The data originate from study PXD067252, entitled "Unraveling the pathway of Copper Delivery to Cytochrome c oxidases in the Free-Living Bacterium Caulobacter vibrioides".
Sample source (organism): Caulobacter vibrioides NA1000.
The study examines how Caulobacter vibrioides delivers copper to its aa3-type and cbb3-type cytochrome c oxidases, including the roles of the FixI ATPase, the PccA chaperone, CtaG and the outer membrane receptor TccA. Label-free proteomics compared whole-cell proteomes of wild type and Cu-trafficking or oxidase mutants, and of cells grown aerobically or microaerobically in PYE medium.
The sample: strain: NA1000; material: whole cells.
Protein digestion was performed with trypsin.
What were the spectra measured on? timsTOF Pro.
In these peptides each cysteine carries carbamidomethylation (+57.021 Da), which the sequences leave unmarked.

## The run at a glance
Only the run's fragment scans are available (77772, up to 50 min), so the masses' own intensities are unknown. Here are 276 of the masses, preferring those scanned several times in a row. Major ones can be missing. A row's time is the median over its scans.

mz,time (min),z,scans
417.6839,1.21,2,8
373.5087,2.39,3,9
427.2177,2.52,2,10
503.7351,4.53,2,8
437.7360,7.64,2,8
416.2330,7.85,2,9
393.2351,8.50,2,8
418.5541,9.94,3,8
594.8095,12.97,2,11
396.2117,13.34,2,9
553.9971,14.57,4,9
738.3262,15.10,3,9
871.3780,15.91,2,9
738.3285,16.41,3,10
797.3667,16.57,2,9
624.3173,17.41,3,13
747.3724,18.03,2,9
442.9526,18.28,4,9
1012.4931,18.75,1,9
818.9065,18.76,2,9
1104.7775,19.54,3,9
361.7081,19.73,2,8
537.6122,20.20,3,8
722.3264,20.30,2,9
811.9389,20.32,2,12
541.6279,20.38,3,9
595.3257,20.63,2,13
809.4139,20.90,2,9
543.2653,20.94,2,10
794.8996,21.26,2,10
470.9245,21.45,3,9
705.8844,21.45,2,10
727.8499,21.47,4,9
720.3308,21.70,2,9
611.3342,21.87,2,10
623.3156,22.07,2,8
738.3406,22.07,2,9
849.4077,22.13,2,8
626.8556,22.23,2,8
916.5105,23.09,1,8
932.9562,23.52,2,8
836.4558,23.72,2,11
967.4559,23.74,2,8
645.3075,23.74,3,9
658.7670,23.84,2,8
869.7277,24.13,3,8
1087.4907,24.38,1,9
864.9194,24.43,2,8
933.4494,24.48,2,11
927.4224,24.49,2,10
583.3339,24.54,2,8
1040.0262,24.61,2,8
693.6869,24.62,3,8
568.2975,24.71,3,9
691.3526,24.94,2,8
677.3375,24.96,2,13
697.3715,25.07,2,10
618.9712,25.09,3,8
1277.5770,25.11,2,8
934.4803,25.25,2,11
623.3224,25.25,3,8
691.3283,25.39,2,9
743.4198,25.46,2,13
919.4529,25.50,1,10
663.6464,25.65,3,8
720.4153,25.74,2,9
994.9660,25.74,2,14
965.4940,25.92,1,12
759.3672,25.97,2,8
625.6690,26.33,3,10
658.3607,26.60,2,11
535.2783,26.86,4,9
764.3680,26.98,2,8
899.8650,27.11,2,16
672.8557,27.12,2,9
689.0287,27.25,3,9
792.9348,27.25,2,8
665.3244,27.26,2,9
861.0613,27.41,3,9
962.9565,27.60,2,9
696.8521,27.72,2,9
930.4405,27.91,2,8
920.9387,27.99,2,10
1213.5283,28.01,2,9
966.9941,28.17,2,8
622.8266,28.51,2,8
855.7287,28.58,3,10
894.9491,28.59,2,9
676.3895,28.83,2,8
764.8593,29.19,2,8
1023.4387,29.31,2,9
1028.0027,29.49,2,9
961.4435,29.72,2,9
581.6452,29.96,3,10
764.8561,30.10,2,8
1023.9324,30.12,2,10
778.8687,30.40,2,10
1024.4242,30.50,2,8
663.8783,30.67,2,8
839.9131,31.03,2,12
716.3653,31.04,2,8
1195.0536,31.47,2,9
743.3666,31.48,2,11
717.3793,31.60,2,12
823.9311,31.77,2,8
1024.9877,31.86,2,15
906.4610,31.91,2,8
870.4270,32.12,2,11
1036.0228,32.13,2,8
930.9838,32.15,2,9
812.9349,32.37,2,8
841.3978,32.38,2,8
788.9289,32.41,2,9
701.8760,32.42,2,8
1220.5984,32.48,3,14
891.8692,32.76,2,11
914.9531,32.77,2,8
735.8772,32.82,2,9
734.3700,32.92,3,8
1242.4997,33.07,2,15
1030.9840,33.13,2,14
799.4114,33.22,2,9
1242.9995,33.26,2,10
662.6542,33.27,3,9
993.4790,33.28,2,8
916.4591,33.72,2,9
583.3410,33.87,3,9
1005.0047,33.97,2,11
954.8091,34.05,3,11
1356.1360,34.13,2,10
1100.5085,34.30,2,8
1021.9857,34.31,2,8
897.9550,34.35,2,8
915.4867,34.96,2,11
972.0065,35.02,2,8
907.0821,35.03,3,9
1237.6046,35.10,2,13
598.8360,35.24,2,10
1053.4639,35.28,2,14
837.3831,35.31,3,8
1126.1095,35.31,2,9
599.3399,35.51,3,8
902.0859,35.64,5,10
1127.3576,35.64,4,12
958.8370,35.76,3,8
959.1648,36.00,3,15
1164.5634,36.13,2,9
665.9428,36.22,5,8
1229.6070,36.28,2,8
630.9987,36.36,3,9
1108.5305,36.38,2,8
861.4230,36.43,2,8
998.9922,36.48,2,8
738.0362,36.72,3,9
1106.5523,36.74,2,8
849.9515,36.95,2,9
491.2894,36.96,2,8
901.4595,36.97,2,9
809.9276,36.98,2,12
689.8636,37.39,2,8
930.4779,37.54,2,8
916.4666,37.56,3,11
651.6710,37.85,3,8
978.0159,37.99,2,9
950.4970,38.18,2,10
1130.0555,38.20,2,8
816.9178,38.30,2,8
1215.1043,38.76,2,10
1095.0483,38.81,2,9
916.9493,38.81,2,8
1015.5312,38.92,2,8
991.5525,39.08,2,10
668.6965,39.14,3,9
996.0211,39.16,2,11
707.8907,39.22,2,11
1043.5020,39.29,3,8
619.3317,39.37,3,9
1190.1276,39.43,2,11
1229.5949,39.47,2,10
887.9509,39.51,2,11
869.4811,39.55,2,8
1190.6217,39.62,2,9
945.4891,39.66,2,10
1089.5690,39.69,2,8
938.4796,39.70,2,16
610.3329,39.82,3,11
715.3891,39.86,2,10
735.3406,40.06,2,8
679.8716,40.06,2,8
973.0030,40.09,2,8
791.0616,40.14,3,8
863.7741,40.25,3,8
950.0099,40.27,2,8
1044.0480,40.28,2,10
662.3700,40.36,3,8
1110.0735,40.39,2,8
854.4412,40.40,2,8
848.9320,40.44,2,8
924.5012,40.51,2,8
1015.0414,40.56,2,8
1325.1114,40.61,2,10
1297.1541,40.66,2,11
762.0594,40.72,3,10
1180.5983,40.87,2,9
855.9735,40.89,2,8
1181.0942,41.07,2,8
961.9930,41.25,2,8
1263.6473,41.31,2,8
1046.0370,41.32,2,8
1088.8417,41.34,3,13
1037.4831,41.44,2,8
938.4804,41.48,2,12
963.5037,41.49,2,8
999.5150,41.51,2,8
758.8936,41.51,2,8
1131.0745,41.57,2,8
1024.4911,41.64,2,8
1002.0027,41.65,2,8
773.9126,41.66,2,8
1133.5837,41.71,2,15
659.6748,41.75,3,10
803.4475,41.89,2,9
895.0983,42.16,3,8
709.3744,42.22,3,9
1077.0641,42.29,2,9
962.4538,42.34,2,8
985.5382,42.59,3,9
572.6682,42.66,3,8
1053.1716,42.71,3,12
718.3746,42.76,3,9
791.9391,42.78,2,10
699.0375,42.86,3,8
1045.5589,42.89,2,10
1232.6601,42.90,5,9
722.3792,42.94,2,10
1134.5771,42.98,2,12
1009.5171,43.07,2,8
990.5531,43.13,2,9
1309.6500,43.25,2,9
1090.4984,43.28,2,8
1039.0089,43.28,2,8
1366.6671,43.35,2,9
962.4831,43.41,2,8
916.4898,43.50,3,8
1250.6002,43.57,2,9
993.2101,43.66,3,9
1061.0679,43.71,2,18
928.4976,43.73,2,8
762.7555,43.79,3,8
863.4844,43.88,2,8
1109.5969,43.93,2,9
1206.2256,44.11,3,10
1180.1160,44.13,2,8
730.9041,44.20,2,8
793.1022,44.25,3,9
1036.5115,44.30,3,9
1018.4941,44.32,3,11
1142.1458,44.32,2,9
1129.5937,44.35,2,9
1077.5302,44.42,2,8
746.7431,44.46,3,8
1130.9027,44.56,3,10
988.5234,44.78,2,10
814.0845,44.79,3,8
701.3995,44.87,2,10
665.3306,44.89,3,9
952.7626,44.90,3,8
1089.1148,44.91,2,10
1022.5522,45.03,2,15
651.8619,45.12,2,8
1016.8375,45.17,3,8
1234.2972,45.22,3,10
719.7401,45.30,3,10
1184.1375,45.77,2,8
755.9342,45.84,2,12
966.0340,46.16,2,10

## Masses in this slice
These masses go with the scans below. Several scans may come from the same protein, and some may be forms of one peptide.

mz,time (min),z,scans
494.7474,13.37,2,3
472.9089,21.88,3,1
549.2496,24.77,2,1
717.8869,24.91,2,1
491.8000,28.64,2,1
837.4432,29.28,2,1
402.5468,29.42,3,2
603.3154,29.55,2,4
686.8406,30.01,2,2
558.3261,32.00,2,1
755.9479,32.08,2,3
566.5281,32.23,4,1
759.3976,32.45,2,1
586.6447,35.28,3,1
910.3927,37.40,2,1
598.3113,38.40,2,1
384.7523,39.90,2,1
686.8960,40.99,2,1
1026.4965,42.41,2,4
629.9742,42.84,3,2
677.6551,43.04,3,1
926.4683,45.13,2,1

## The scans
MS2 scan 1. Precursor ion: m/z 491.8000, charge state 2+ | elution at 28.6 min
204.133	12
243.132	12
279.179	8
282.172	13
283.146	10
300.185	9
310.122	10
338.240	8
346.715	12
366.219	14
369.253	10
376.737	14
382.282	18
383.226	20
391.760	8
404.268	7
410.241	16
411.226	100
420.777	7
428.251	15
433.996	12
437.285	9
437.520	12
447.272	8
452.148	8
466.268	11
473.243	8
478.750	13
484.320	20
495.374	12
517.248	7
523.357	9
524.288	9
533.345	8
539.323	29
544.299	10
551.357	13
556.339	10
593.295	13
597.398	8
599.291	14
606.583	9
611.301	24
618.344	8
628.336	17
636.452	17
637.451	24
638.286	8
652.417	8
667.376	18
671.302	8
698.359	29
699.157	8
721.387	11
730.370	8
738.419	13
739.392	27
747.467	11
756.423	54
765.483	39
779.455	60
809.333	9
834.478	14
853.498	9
Assignments: 628.336 [y6], 756.423 [y7], 523.357 [b5], 636.452 [b6], 765.483 [b7], 447.272 [b8(2+)], 611.301 [y6-17], 738.419 [y7-18], 739.392 [y7-17], 338.240 [b3-17], 747.467 [b7-18]
Best match: LLKPALEQA (almost certain, 99%)

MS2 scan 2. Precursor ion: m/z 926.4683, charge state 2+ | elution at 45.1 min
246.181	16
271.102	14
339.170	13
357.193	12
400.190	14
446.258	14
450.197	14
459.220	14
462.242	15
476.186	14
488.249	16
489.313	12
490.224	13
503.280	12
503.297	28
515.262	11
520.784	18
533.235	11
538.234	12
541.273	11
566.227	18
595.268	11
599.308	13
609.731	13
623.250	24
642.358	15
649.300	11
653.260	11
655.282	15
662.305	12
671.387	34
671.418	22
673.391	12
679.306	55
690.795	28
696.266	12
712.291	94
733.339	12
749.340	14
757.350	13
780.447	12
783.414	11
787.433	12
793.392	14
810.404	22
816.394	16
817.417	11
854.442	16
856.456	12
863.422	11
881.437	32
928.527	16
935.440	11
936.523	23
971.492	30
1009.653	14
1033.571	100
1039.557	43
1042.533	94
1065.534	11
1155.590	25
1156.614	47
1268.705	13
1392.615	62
Assignments: -
Best match: no reliable match

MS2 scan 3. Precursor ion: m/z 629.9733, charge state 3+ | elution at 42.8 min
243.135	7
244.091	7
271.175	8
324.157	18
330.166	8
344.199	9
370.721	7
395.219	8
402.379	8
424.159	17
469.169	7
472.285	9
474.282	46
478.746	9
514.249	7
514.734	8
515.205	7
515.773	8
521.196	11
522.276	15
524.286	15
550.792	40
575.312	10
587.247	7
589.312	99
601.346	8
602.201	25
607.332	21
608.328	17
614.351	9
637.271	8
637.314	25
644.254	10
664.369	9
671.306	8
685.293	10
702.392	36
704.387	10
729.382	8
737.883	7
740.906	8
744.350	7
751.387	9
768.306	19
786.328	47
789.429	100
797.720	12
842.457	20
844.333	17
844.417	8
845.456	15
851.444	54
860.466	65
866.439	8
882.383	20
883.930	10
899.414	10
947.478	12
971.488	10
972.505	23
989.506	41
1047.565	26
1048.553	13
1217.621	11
Assignments: -
Best match: not identified

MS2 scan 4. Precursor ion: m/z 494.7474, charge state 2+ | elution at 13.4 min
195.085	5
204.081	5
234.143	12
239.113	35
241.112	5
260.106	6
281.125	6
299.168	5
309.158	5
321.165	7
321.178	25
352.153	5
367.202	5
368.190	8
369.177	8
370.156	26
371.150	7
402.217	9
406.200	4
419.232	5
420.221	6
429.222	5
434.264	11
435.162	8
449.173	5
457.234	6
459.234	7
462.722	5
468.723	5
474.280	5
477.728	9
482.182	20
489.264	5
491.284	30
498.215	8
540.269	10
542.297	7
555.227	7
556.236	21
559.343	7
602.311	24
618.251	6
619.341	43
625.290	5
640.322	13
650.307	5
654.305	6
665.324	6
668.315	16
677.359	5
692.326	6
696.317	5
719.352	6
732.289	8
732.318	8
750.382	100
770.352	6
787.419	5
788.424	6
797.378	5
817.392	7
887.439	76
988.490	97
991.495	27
Assignments: 234.143 [y2], 321.178 [y3], 434.264 [y4], 491.284 [y5], 619.341 [y6], 750.382 [y7], 887.439 [y8], 239.113 [b2], 370.156 [b3], 498.215 [b4], 555.227 [b5], 668.315 [b6], 602.311 [y6-17], 650.307 [b6-18], 369.177 [b7-18(2+)], 640.322 [a6], 988.490 [p], 260.106 [internal MQ]
Best match: THMQGLSSK (almost certain, 99%)

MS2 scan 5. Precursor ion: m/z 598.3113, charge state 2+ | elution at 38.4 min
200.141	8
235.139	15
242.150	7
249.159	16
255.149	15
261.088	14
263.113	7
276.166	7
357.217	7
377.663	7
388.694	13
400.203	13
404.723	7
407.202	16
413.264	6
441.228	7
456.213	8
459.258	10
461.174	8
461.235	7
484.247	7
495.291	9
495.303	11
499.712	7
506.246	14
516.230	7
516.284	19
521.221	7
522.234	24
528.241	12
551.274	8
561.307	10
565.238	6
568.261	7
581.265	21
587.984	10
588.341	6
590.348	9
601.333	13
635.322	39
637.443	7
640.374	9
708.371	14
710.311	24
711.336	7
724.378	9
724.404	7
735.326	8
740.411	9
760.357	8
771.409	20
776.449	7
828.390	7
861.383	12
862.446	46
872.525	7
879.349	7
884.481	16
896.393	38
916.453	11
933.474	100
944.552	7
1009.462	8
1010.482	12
Assignments: 276.166 [y2], 407.202 [y3], 522.234 [y4], 635.322 [y5], 862.446 [y7], 933.474 [y8], 561.307 [b5], 916.453 [y8-17], 771.409 [b7-18]
Best match: YVANLLDMTR (almost certain, 99%)

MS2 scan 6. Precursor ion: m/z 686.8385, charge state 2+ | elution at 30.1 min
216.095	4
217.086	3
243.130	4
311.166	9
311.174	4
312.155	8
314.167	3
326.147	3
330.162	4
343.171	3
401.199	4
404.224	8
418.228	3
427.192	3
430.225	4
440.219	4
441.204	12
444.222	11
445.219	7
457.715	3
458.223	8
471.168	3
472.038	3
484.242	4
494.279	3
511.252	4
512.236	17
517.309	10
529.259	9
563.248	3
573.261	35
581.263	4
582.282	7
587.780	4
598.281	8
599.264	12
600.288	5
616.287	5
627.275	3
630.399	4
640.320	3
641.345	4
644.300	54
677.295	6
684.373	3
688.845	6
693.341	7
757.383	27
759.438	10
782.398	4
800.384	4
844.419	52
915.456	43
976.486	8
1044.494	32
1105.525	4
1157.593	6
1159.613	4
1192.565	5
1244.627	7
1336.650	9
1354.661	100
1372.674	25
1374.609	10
Assignments: -
Best match: none found

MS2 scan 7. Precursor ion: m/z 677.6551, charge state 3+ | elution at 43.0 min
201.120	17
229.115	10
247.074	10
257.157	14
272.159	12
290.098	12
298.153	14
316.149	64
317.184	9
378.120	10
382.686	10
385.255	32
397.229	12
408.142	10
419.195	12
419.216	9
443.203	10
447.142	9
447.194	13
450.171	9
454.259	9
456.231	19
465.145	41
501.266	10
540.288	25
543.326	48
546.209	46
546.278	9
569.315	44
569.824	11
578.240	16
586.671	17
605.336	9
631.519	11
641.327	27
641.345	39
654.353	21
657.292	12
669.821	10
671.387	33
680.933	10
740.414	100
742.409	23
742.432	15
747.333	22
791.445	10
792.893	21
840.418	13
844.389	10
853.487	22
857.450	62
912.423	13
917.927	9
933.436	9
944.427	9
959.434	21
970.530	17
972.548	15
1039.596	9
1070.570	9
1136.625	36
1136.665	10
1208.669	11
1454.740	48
Assignments: 540.288 [y4], 641.345 [y5], 740.414 [y6], 853.487 [y7], 1136.625 [y9], 792.893 [y13(2+)], 959.434 [y16(2+)], 201.120 [b2], 316.149 [b3], 447.194 [b4], 578.240 [b5], 419.195 [a4]
Best match: LSDMMMDAPWIVTHVER (almost certain, 99%)

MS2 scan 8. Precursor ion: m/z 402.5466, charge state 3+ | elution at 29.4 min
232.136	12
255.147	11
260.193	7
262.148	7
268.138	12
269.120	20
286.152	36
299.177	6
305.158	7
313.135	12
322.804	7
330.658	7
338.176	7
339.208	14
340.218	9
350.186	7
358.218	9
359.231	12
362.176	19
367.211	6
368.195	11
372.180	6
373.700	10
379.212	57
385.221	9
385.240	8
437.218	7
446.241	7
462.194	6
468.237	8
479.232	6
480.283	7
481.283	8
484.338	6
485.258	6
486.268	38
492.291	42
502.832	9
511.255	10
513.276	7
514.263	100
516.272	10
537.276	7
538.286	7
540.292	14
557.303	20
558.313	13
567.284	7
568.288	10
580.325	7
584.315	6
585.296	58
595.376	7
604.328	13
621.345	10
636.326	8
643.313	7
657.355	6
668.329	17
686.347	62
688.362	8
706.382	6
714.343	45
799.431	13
Assignments: 379.212 [y3], 492.291 [y4], 621.345 [y5], 286.152 [b2], 385.221 [b3], 514.263 [b4], 585.296 [b5], 714.343 [b6], 362.176 [y3-17], 338.176 [y6-17(2+)], 268.138 [b2-18], 269.120 [b2-17], 367.211 [b3-18], 368.195 [b3-17], 567.284 [b5-18], 479.232 [b8-17(2+)], 486.268 [a4], 557.303 [a5], 686.347 [a6]
Best match: ERVEAELFGR (almost certain, 99%)

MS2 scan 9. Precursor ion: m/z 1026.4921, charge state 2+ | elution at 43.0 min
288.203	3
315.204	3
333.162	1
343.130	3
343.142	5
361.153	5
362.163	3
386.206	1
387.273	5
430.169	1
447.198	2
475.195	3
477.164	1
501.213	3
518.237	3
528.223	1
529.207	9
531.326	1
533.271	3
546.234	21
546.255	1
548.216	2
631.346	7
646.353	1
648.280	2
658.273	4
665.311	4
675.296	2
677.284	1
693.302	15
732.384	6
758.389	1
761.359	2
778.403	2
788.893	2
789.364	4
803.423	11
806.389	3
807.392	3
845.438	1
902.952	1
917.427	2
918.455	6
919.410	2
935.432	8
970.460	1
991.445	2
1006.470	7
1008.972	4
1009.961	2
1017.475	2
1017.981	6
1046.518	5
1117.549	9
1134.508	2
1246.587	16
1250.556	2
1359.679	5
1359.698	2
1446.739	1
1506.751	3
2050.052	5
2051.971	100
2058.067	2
Assignments: 288.203 [y2], 387.273 [y3], 631.346 [y5], 732.384 [y6], 803.423 [y7], 918.455 [y8], 1046.518 [y9], 1117.549 [y10], 1246.587 [y11], 1359.679 [y12], 1506.751 [y13], 902.952 [y16(2+)], 361.153 [b3], 475.195 [b4], 546.234 [b5], 693.302 [b6], 806.389 [b7], 935.432 [b8], 1006.470 [b9], 1134.508 [b10], 343.142 [b3-18], 528.223 [b5-18], 529.207 [b5-17], 675.296 [b6-18], 789.364 [b7-17], 917.427 [b8-18], 333.162 [a3], 518.237 [a5], 665.311 [a6], 1017.475 [p-18(2+)], 1017.981 [p-17(2+)], 2051.971 [p], 386.206 [internal SLNA], 807.392 [b7 isotope]
Best match: CSLNAFLEAQDATDEVLR (almost certain, 99%)

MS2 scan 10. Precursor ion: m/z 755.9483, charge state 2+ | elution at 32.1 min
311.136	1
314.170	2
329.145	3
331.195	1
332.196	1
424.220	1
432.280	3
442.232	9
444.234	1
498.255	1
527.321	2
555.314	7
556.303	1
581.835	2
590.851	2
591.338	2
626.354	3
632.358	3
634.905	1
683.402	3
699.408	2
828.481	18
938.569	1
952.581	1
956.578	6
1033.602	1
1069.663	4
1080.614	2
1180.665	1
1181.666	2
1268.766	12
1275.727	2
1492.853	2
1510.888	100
Assignments: 432.280 [y4], 632.358 [y6], 828.481 [y8], 956.578 [y9], 1069.663 [y10], 1268.766 [y12], 699.408 [y13(2+)], 314.170 [b3], 442.232 [b4], 555.314 [b5], 683.402 [b6], 1180.665 [b11], 938.569 [y9-18], 590.851 [y11-17(2+)], 424.220 [b4-18], 581.835 [b11-18(2+)], 1275.727 [b12-18], 527.321 [a5], 1510.888 [p], 311.136 [internal EAQ-18], 329.145 [internal EAQ], 498.255 [internal PVAET], 1181.666 [b11 isotope]
Best match: LEAQLKPVAETLAK (almost certain, 99%)

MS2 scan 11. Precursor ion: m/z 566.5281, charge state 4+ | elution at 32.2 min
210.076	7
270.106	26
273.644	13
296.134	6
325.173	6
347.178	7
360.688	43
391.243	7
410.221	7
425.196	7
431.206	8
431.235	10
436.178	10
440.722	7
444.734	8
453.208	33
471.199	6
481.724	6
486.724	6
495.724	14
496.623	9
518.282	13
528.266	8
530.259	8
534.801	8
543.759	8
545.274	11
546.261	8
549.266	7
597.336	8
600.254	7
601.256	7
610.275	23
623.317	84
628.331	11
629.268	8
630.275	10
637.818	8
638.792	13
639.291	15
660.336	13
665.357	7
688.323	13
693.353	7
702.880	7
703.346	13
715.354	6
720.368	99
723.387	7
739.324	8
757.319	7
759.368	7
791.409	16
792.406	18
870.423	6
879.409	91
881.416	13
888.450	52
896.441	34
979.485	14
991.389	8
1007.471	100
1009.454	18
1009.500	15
Assignments: 453.208 [y3], 623.317 [y5], 720.368 [y6], 360.688 [y6(2+)], 791.409 [y7], 888.450 [y8], 444.734 [y8(2+)], 273.644 [b5(2+)], 693.353 [b6], 347.178 [b6(2+)], 879.409 [b8], 1007.471 [b9], 610.275 [b11(2+)], 638.792 [b12(2+)], 688.323 [b13(2+)], 436.178 [y3-17], 549.266 [y4-17], 703.346 [y6-17], 528.266 [b5-18], 431.206 [b8-18(2+)], 495.724 [b9-17(2+)], 543.759 [b10-18(2+)], 630.275 [b12-17(2+)], 665.357 [a6], 296.134 [internal ASH], 471.199 [internal HFAD], 546.261 [internal PGLYD], 639.291 [b12(2+) isotope]
Best match: HLASHFADQPDGVPAPGLYDR (almost certain, 99%)

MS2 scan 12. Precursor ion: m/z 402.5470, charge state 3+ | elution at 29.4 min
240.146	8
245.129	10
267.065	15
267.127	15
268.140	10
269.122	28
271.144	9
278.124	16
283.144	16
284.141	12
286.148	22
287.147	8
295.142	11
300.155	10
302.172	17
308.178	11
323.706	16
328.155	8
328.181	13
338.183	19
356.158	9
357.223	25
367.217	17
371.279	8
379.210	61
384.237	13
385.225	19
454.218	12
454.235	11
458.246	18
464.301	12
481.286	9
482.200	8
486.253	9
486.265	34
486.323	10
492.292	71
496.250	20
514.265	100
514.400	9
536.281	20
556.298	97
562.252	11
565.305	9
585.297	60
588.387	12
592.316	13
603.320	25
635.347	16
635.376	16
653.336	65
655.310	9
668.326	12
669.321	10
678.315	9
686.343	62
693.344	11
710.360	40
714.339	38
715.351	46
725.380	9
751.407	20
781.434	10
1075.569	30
The same precursor as scan 8 and at about the same time. The peaks in common include scan 8's b2, b3, b4, b5, b6, y3 and y4.
Assignments: 379.210 [y3], 492.292 [y4], 286.148 [b2], 385.225 [b3], 514.265 [b4], 585.297 [b5], 714.339 [b6], 603.320 [y5-18], 268.140 [b2-18], 269.122 [b2-17], 496.250 [b4-18], 357.223 [a3], 486.265 [a4], 686.343 [a6], 300.155 [internal VEA]
Best match: ERVEAELFGR (almost certain, 99%)

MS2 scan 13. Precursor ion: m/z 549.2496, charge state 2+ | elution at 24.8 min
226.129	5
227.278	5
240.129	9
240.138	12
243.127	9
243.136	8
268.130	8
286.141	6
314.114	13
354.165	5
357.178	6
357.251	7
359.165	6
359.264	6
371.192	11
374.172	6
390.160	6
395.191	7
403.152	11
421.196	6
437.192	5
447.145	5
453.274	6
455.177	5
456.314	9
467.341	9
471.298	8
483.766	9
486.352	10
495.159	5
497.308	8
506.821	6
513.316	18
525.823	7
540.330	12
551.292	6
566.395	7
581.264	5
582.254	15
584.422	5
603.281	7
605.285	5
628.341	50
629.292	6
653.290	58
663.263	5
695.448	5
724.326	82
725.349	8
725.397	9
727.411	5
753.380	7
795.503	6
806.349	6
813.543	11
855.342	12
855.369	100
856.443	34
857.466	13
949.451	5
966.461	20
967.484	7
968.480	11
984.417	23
Assignments: 582.254 [y4], 653.290 [y5], 724.326 [y6], 855.369 [y7], 984.417 [y8], 243.136 [b2], 374.172 [b3]
Best match: IEMAAYEDR (almost certain, 99%)
Looks chimeric with: LQEVDAPAVR [z=2] - 371.192 [b3], 513.316 [y5], 628.341 [y6], 727.411 [y7], 753.380 [b7]

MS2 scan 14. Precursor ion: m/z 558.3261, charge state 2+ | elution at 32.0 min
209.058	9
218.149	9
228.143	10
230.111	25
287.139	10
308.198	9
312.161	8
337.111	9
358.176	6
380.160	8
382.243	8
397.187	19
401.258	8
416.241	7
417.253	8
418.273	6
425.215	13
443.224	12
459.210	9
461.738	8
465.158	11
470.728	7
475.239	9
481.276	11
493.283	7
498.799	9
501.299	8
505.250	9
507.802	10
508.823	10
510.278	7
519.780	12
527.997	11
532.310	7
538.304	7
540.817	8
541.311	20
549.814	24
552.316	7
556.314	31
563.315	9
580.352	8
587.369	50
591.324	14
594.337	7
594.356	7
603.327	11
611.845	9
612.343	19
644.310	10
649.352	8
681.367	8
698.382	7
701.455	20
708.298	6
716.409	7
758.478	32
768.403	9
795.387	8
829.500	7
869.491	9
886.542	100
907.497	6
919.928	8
Assignments: 218.149 [y2], 418.273 [y4], 701.455 [y7], 758.478 [y8], 829.500 [y9], 886.542 [y10], 507.802 [y11(2+)], 230.111 [b2], 287.139 [b3], 358.176 [b4], 698.382 [b8], 498.799 [y11-18(2+)], 397.187 [b5-18], 681.367 [b8-17], 768.403 [b9-17], 549.814 [p-17(2+)]
Best match: TQGAGLGLSIAK (almost certain, 99%)

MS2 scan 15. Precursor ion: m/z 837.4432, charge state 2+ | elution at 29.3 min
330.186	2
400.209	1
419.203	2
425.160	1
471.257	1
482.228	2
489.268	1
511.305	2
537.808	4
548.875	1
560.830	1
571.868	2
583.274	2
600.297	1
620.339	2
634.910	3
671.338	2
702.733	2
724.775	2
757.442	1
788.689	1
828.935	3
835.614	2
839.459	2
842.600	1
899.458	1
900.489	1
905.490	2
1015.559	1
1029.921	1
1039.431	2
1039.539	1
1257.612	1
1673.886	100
Assignments: 537.808 [y9(2+)], 471.257 [b5], 600.297 [b6], 671.338 [b7], 899.458 [b9], 757.442 [y6-18], 583.274 [b6-17], 828.935 [p-17(2+)], 1673.886 [p]
Best match: SQLAAEAVETETLRR (highly likely, 90%)

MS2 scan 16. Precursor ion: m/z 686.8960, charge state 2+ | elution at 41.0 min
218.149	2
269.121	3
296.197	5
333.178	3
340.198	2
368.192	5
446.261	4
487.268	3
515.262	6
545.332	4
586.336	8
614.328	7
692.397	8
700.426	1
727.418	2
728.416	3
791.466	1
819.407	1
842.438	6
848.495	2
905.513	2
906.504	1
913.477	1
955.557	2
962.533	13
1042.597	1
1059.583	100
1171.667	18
Assignments: 218.149 [y2], 333.178 [y3], 446.261 [y4], 545.332 [y5], 692.397 [y6], 791.466 [y7], 848.495 [y8], 905.513 [y9], 962.533 [y10], 1059.583 [y11], 296.197 [b3-18], 368.192 [internal PGGGV], 515.262 [internal PGGGVF]
Best match: VTLPGGGVFVIDAK (almost certain, 99%)

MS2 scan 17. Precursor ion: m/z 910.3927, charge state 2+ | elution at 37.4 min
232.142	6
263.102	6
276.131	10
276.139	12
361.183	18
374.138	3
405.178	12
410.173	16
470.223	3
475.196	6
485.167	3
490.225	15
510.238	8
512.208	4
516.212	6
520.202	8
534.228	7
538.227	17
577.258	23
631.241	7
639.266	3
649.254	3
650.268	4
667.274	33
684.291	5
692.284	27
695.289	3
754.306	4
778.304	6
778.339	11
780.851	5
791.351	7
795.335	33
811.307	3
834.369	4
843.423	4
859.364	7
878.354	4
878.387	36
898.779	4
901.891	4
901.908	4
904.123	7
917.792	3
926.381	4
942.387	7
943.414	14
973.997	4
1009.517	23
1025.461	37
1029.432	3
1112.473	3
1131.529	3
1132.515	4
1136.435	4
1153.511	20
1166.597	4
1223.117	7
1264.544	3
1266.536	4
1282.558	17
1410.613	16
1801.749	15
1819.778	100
Assignments: 232.142 [y2], 361.183 [y3], 490.225 [y4], 577.258 [y5], 692.284 [y6], 791.351 [y7], 878.387 [y8], 1025.461 [y9], 1153.511 [y10], 1282.558 [y11], 1410.613 [y12], 263.102 [b2], 410.173 [b3], 538.227 [b4], 667.274 [b5], 795.335 [b6], 942.387 [b7], 1029.432 [b8], 1264.544 [y11-18], 649.254 [b5-18], 778.304 [b6-17], 510.238 [a4], 901.891 [p-17(2+)], 1819.778 [p], 405.178 [internal FQE], 520.202 [internal DFQE]
Best match: FDFQEQFSVDSEEGR (almost certain, 99%)

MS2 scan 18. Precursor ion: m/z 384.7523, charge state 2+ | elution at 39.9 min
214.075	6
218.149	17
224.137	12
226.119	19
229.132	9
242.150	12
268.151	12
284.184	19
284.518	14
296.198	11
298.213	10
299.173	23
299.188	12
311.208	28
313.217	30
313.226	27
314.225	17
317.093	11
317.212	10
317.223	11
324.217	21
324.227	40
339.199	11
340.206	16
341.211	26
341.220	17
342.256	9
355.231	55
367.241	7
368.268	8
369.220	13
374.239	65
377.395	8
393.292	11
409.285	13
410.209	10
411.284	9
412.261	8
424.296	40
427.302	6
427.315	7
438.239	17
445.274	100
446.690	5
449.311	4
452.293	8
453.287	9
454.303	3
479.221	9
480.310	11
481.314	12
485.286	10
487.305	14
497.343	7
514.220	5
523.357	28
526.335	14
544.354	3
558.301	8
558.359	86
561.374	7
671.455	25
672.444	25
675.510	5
Assignments: 218.149 [y2], 317.223 [y3], 374.239 [y4], 445.274 [y5], 558.359 [y6], 671.455 [y7], 324.227 [b3], 452.293 [b5], 242.150 [internal LAG], 298.213 [internal LLA], 299.173 [internal AGVA], 341.220 [internal LAGV], 355.231 [internal LLAG]
Best match: PLLAGVAK (almost certain, 99%)

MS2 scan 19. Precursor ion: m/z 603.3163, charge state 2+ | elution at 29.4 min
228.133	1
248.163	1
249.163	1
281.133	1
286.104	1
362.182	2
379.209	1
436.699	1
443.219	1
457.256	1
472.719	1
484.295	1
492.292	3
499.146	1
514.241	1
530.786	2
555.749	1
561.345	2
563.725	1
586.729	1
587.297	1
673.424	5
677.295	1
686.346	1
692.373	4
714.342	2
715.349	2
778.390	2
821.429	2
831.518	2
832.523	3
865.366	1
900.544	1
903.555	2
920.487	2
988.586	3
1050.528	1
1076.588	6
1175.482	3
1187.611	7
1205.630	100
The same neutral mass as scan 8, at another charge and at about the same time. Recurring here: that scan's b6, y3 and y4.
Assignments: 379.209 [y3], 492.292 [y4], 692.373 [y6], 920.487 [y8], 1076.588 [y9], 714.342 [b6], 362.182 [y3-17], 686.346 [a6], 1205.630 [p]
Best match: ERVEAELFGR (highly likely, 90%)

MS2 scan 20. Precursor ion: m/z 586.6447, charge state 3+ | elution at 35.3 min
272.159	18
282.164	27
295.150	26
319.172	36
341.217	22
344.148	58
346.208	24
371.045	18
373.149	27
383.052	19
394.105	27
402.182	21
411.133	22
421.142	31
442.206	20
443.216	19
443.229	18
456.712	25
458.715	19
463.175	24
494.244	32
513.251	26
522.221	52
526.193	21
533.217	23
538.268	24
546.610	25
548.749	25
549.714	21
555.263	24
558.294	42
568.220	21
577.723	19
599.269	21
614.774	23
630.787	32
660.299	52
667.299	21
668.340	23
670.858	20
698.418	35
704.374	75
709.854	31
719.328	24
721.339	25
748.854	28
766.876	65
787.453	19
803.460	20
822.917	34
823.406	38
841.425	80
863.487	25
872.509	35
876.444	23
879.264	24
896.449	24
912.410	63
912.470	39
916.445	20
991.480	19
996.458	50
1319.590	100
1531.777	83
Assignments: 319.172 [y3], 704.374 [y7], 841.425 [y8], 912.470 [y9], 538.268 [y10(2+)], 1319.590 [y12], 660.299 [y12(2+)], 1531.777 [y14], 822.917 [y15(2+)], 823.406 [y8-18], 344.148 [internal VDE]
Best match: ILLVDEYAHSNAIGSR (almost certain, 99%)

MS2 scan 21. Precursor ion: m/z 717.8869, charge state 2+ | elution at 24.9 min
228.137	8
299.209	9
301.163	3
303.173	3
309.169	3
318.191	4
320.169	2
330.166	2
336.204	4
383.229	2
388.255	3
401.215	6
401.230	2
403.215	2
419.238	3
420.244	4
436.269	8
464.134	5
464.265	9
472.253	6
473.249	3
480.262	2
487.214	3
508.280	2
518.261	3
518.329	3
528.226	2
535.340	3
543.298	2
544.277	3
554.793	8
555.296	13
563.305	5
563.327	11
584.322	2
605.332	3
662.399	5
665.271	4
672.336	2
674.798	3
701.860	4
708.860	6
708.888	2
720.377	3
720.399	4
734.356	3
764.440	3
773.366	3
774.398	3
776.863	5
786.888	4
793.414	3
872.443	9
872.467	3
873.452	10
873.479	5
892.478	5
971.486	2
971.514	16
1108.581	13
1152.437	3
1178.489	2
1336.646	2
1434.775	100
Assignments: 401.215 [y3], 472.253 [y4], 543.298 [y5], 672.336 [y6], 773.366 [y7], 872.443 [y8], 971.514 [y9], 1108.581 [y10], 554.793 [y10(2+)], 228.137 [b3], 464.265 [b5], 563.327 [b6], 662.399 [b7], 892.478 [b9], 436.269 [a5], 535.340 [a6], 708.888 [p-18(2+)], 1434.775 [p], 330.166 [internal VTE], 336.204 [internal VHV]
Best match: GVAVHVVTEAAPER (almost certain, 99%)

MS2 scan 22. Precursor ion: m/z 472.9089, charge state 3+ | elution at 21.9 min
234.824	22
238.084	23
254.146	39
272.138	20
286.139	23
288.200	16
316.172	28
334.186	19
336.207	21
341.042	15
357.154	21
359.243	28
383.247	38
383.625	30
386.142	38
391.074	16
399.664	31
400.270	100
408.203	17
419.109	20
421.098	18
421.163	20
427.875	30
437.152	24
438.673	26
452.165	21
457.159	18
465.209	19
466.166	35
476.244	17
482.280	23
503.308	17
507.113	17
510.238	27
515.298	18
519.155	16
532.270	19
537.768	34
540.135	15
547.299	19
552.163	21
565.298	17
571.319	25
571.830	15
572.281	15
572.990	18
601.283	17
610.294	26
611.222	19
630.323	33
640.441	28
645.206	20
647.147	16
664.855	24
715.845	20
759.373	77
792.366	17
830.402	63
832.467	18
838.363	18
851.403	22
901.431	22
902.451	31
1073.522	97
Assignments: 400.270 [y3], 515.298 [y4], 630.323 [y5], 759.373 [y6], 830.402 [y7], 901.431 [y8], 1073.522 [y10], 383.247 [y3-17], 457.159 [internal EDDP]
Best match: IMVTAAAEDDPKR (almost certain, 99%)

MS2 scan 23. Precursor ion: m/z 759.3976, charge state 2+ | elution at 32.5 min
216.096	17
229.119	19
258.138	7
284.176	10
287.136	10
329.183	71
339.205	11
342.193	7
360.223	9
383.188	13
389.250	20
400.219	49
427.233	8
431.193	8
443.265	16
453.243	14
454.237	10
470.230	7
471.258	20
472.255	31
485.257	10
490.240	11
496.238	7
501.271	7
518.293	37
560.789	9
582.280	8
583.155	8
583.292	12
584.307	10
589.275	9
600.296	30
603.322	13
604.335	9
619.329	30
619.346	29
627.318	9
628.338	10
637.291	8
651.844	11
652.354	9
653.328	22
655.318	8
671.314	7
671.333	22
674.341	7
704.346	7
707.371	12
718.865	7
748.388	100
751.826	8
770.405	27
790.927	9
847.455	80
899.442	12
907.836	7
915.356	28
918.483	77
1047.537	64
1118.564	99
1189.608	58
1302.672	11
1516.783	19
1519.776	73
Relative to scan 15, the neutral mass is about 156.09 Da lighter. Recurring here: that scan's b5, b6, b7 and b9.
Assignments: 389.250 [y3], 518.293 [y4], 619.346 [y5], 748.388 [y6], 847.455 [y7], 918.483 [y8], 1047.537 [y9], 1118.564 [y10], 1189.608 [y11], 1302.672 [y12], 651.844 [y12(2+)], 216.096 [b2], 329.183 [b3], 400.219 [b4], 471.258 [b5], 600.296 [b6], 671.333 [b7], 770.405 [b8], 899.442 [b9], 501.271 [y4-17], 707.371 [y13-17(2+)], 383.188 [b4-17], 453.243 [b5-18], 454.237 [b5-17], 582.280 [b6-18], 653.328 [b7-18], 229.119 [internal VE]
Best match: SQLAAEAVETETLR (almost certain, 99%)

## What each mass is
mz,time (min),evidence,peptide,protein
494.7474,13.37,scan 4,THMQGLSSK,DNA recombination protein RmuC homolog (A0A0H3C465)
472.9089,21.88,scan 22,IMVTAAAEDDPKR,pcm
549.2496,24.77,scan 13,IEMAAYEDR,kdpD
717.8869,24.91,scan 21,GVAVHVVTEAAPER,kdpD
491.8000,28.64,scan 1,LLKPALEQA,Conserved hypothetical membrane protein (A0A0H3CCG6)
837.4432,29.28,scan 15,SQLAAEAVETETLRR,kdpD
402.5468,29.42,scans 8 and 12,ERVEAELFGR,ntrC
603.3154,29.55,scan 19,ERVEAELFGR,ntrC
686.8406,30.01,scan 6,unassigned,-
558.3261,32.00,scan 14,TQGAGLGLSIAK,kdpD
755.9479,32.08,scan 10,LEAQLKPVAETLAK,DNA recombination protein RmuC homolog (A0A0H3C465)
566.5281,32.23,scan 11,HLASHFADQPDGVPAPGLYDR,ntrC
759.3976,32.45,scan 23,SQLAAEAVETETLR,kdpD
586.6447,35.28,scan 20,ILLVDEYAHSNAIGSR,kdpD
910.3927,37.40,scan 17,FDFQEQFSVDSEEGR,DNA recombination protein RmuC homolog (A0A0H3C465)
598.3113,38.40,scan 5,YVANLLDMTR,kdpD
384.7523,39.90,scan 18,PLLAGVAK,pcm
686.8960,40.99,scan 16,VTLPGGGVFVIDAK,DNA recombination protein RmuC homolog (A0A0H3C465)
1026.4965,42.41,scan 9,CSLNAFLEAQDATDEVLR,DNA recombination protein RmuC homolog (A0A0H3C465)
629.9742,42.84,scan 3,unassigned,-
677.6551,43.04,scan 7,LSDMMMDAPWIVTHVER,kdpD
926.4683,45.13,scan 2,unassigned,-

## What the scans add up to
- Scans 4, 9, 10, 16 and 17: 5 peptides of DNA recombination protein RmuC homolog (CCNA_00272, A0A0H3C465). These scans cover residues 101-114, 186-200, 207-238 and 251-259 of its 429 residues.
- Scans 5, 7, 13, 14, 15, 20, 21 and 23: 8 peptides of histidine kinase (kdpD, A0A0H3C8H5). These scans cover residues 106-121, 274-290, 370-383, 642-656, 715-724, 798-806 and 842-853 of its 892 residues.
- Scans 8, 11, 12 and 19: 2 peptides of DNA-binding transcriptional regulator NtrC (ntrC, A0A0H3C8A1). These scans cover residues 207-216 and 402-422 of its 473 residues.
- Scans 18 and 22: 2 peptides of Protein-L-isoaspartate O-methyltransferase (pcm, B8GX51). These scans cover residues 155-167 and 213-220 of its 222 residues.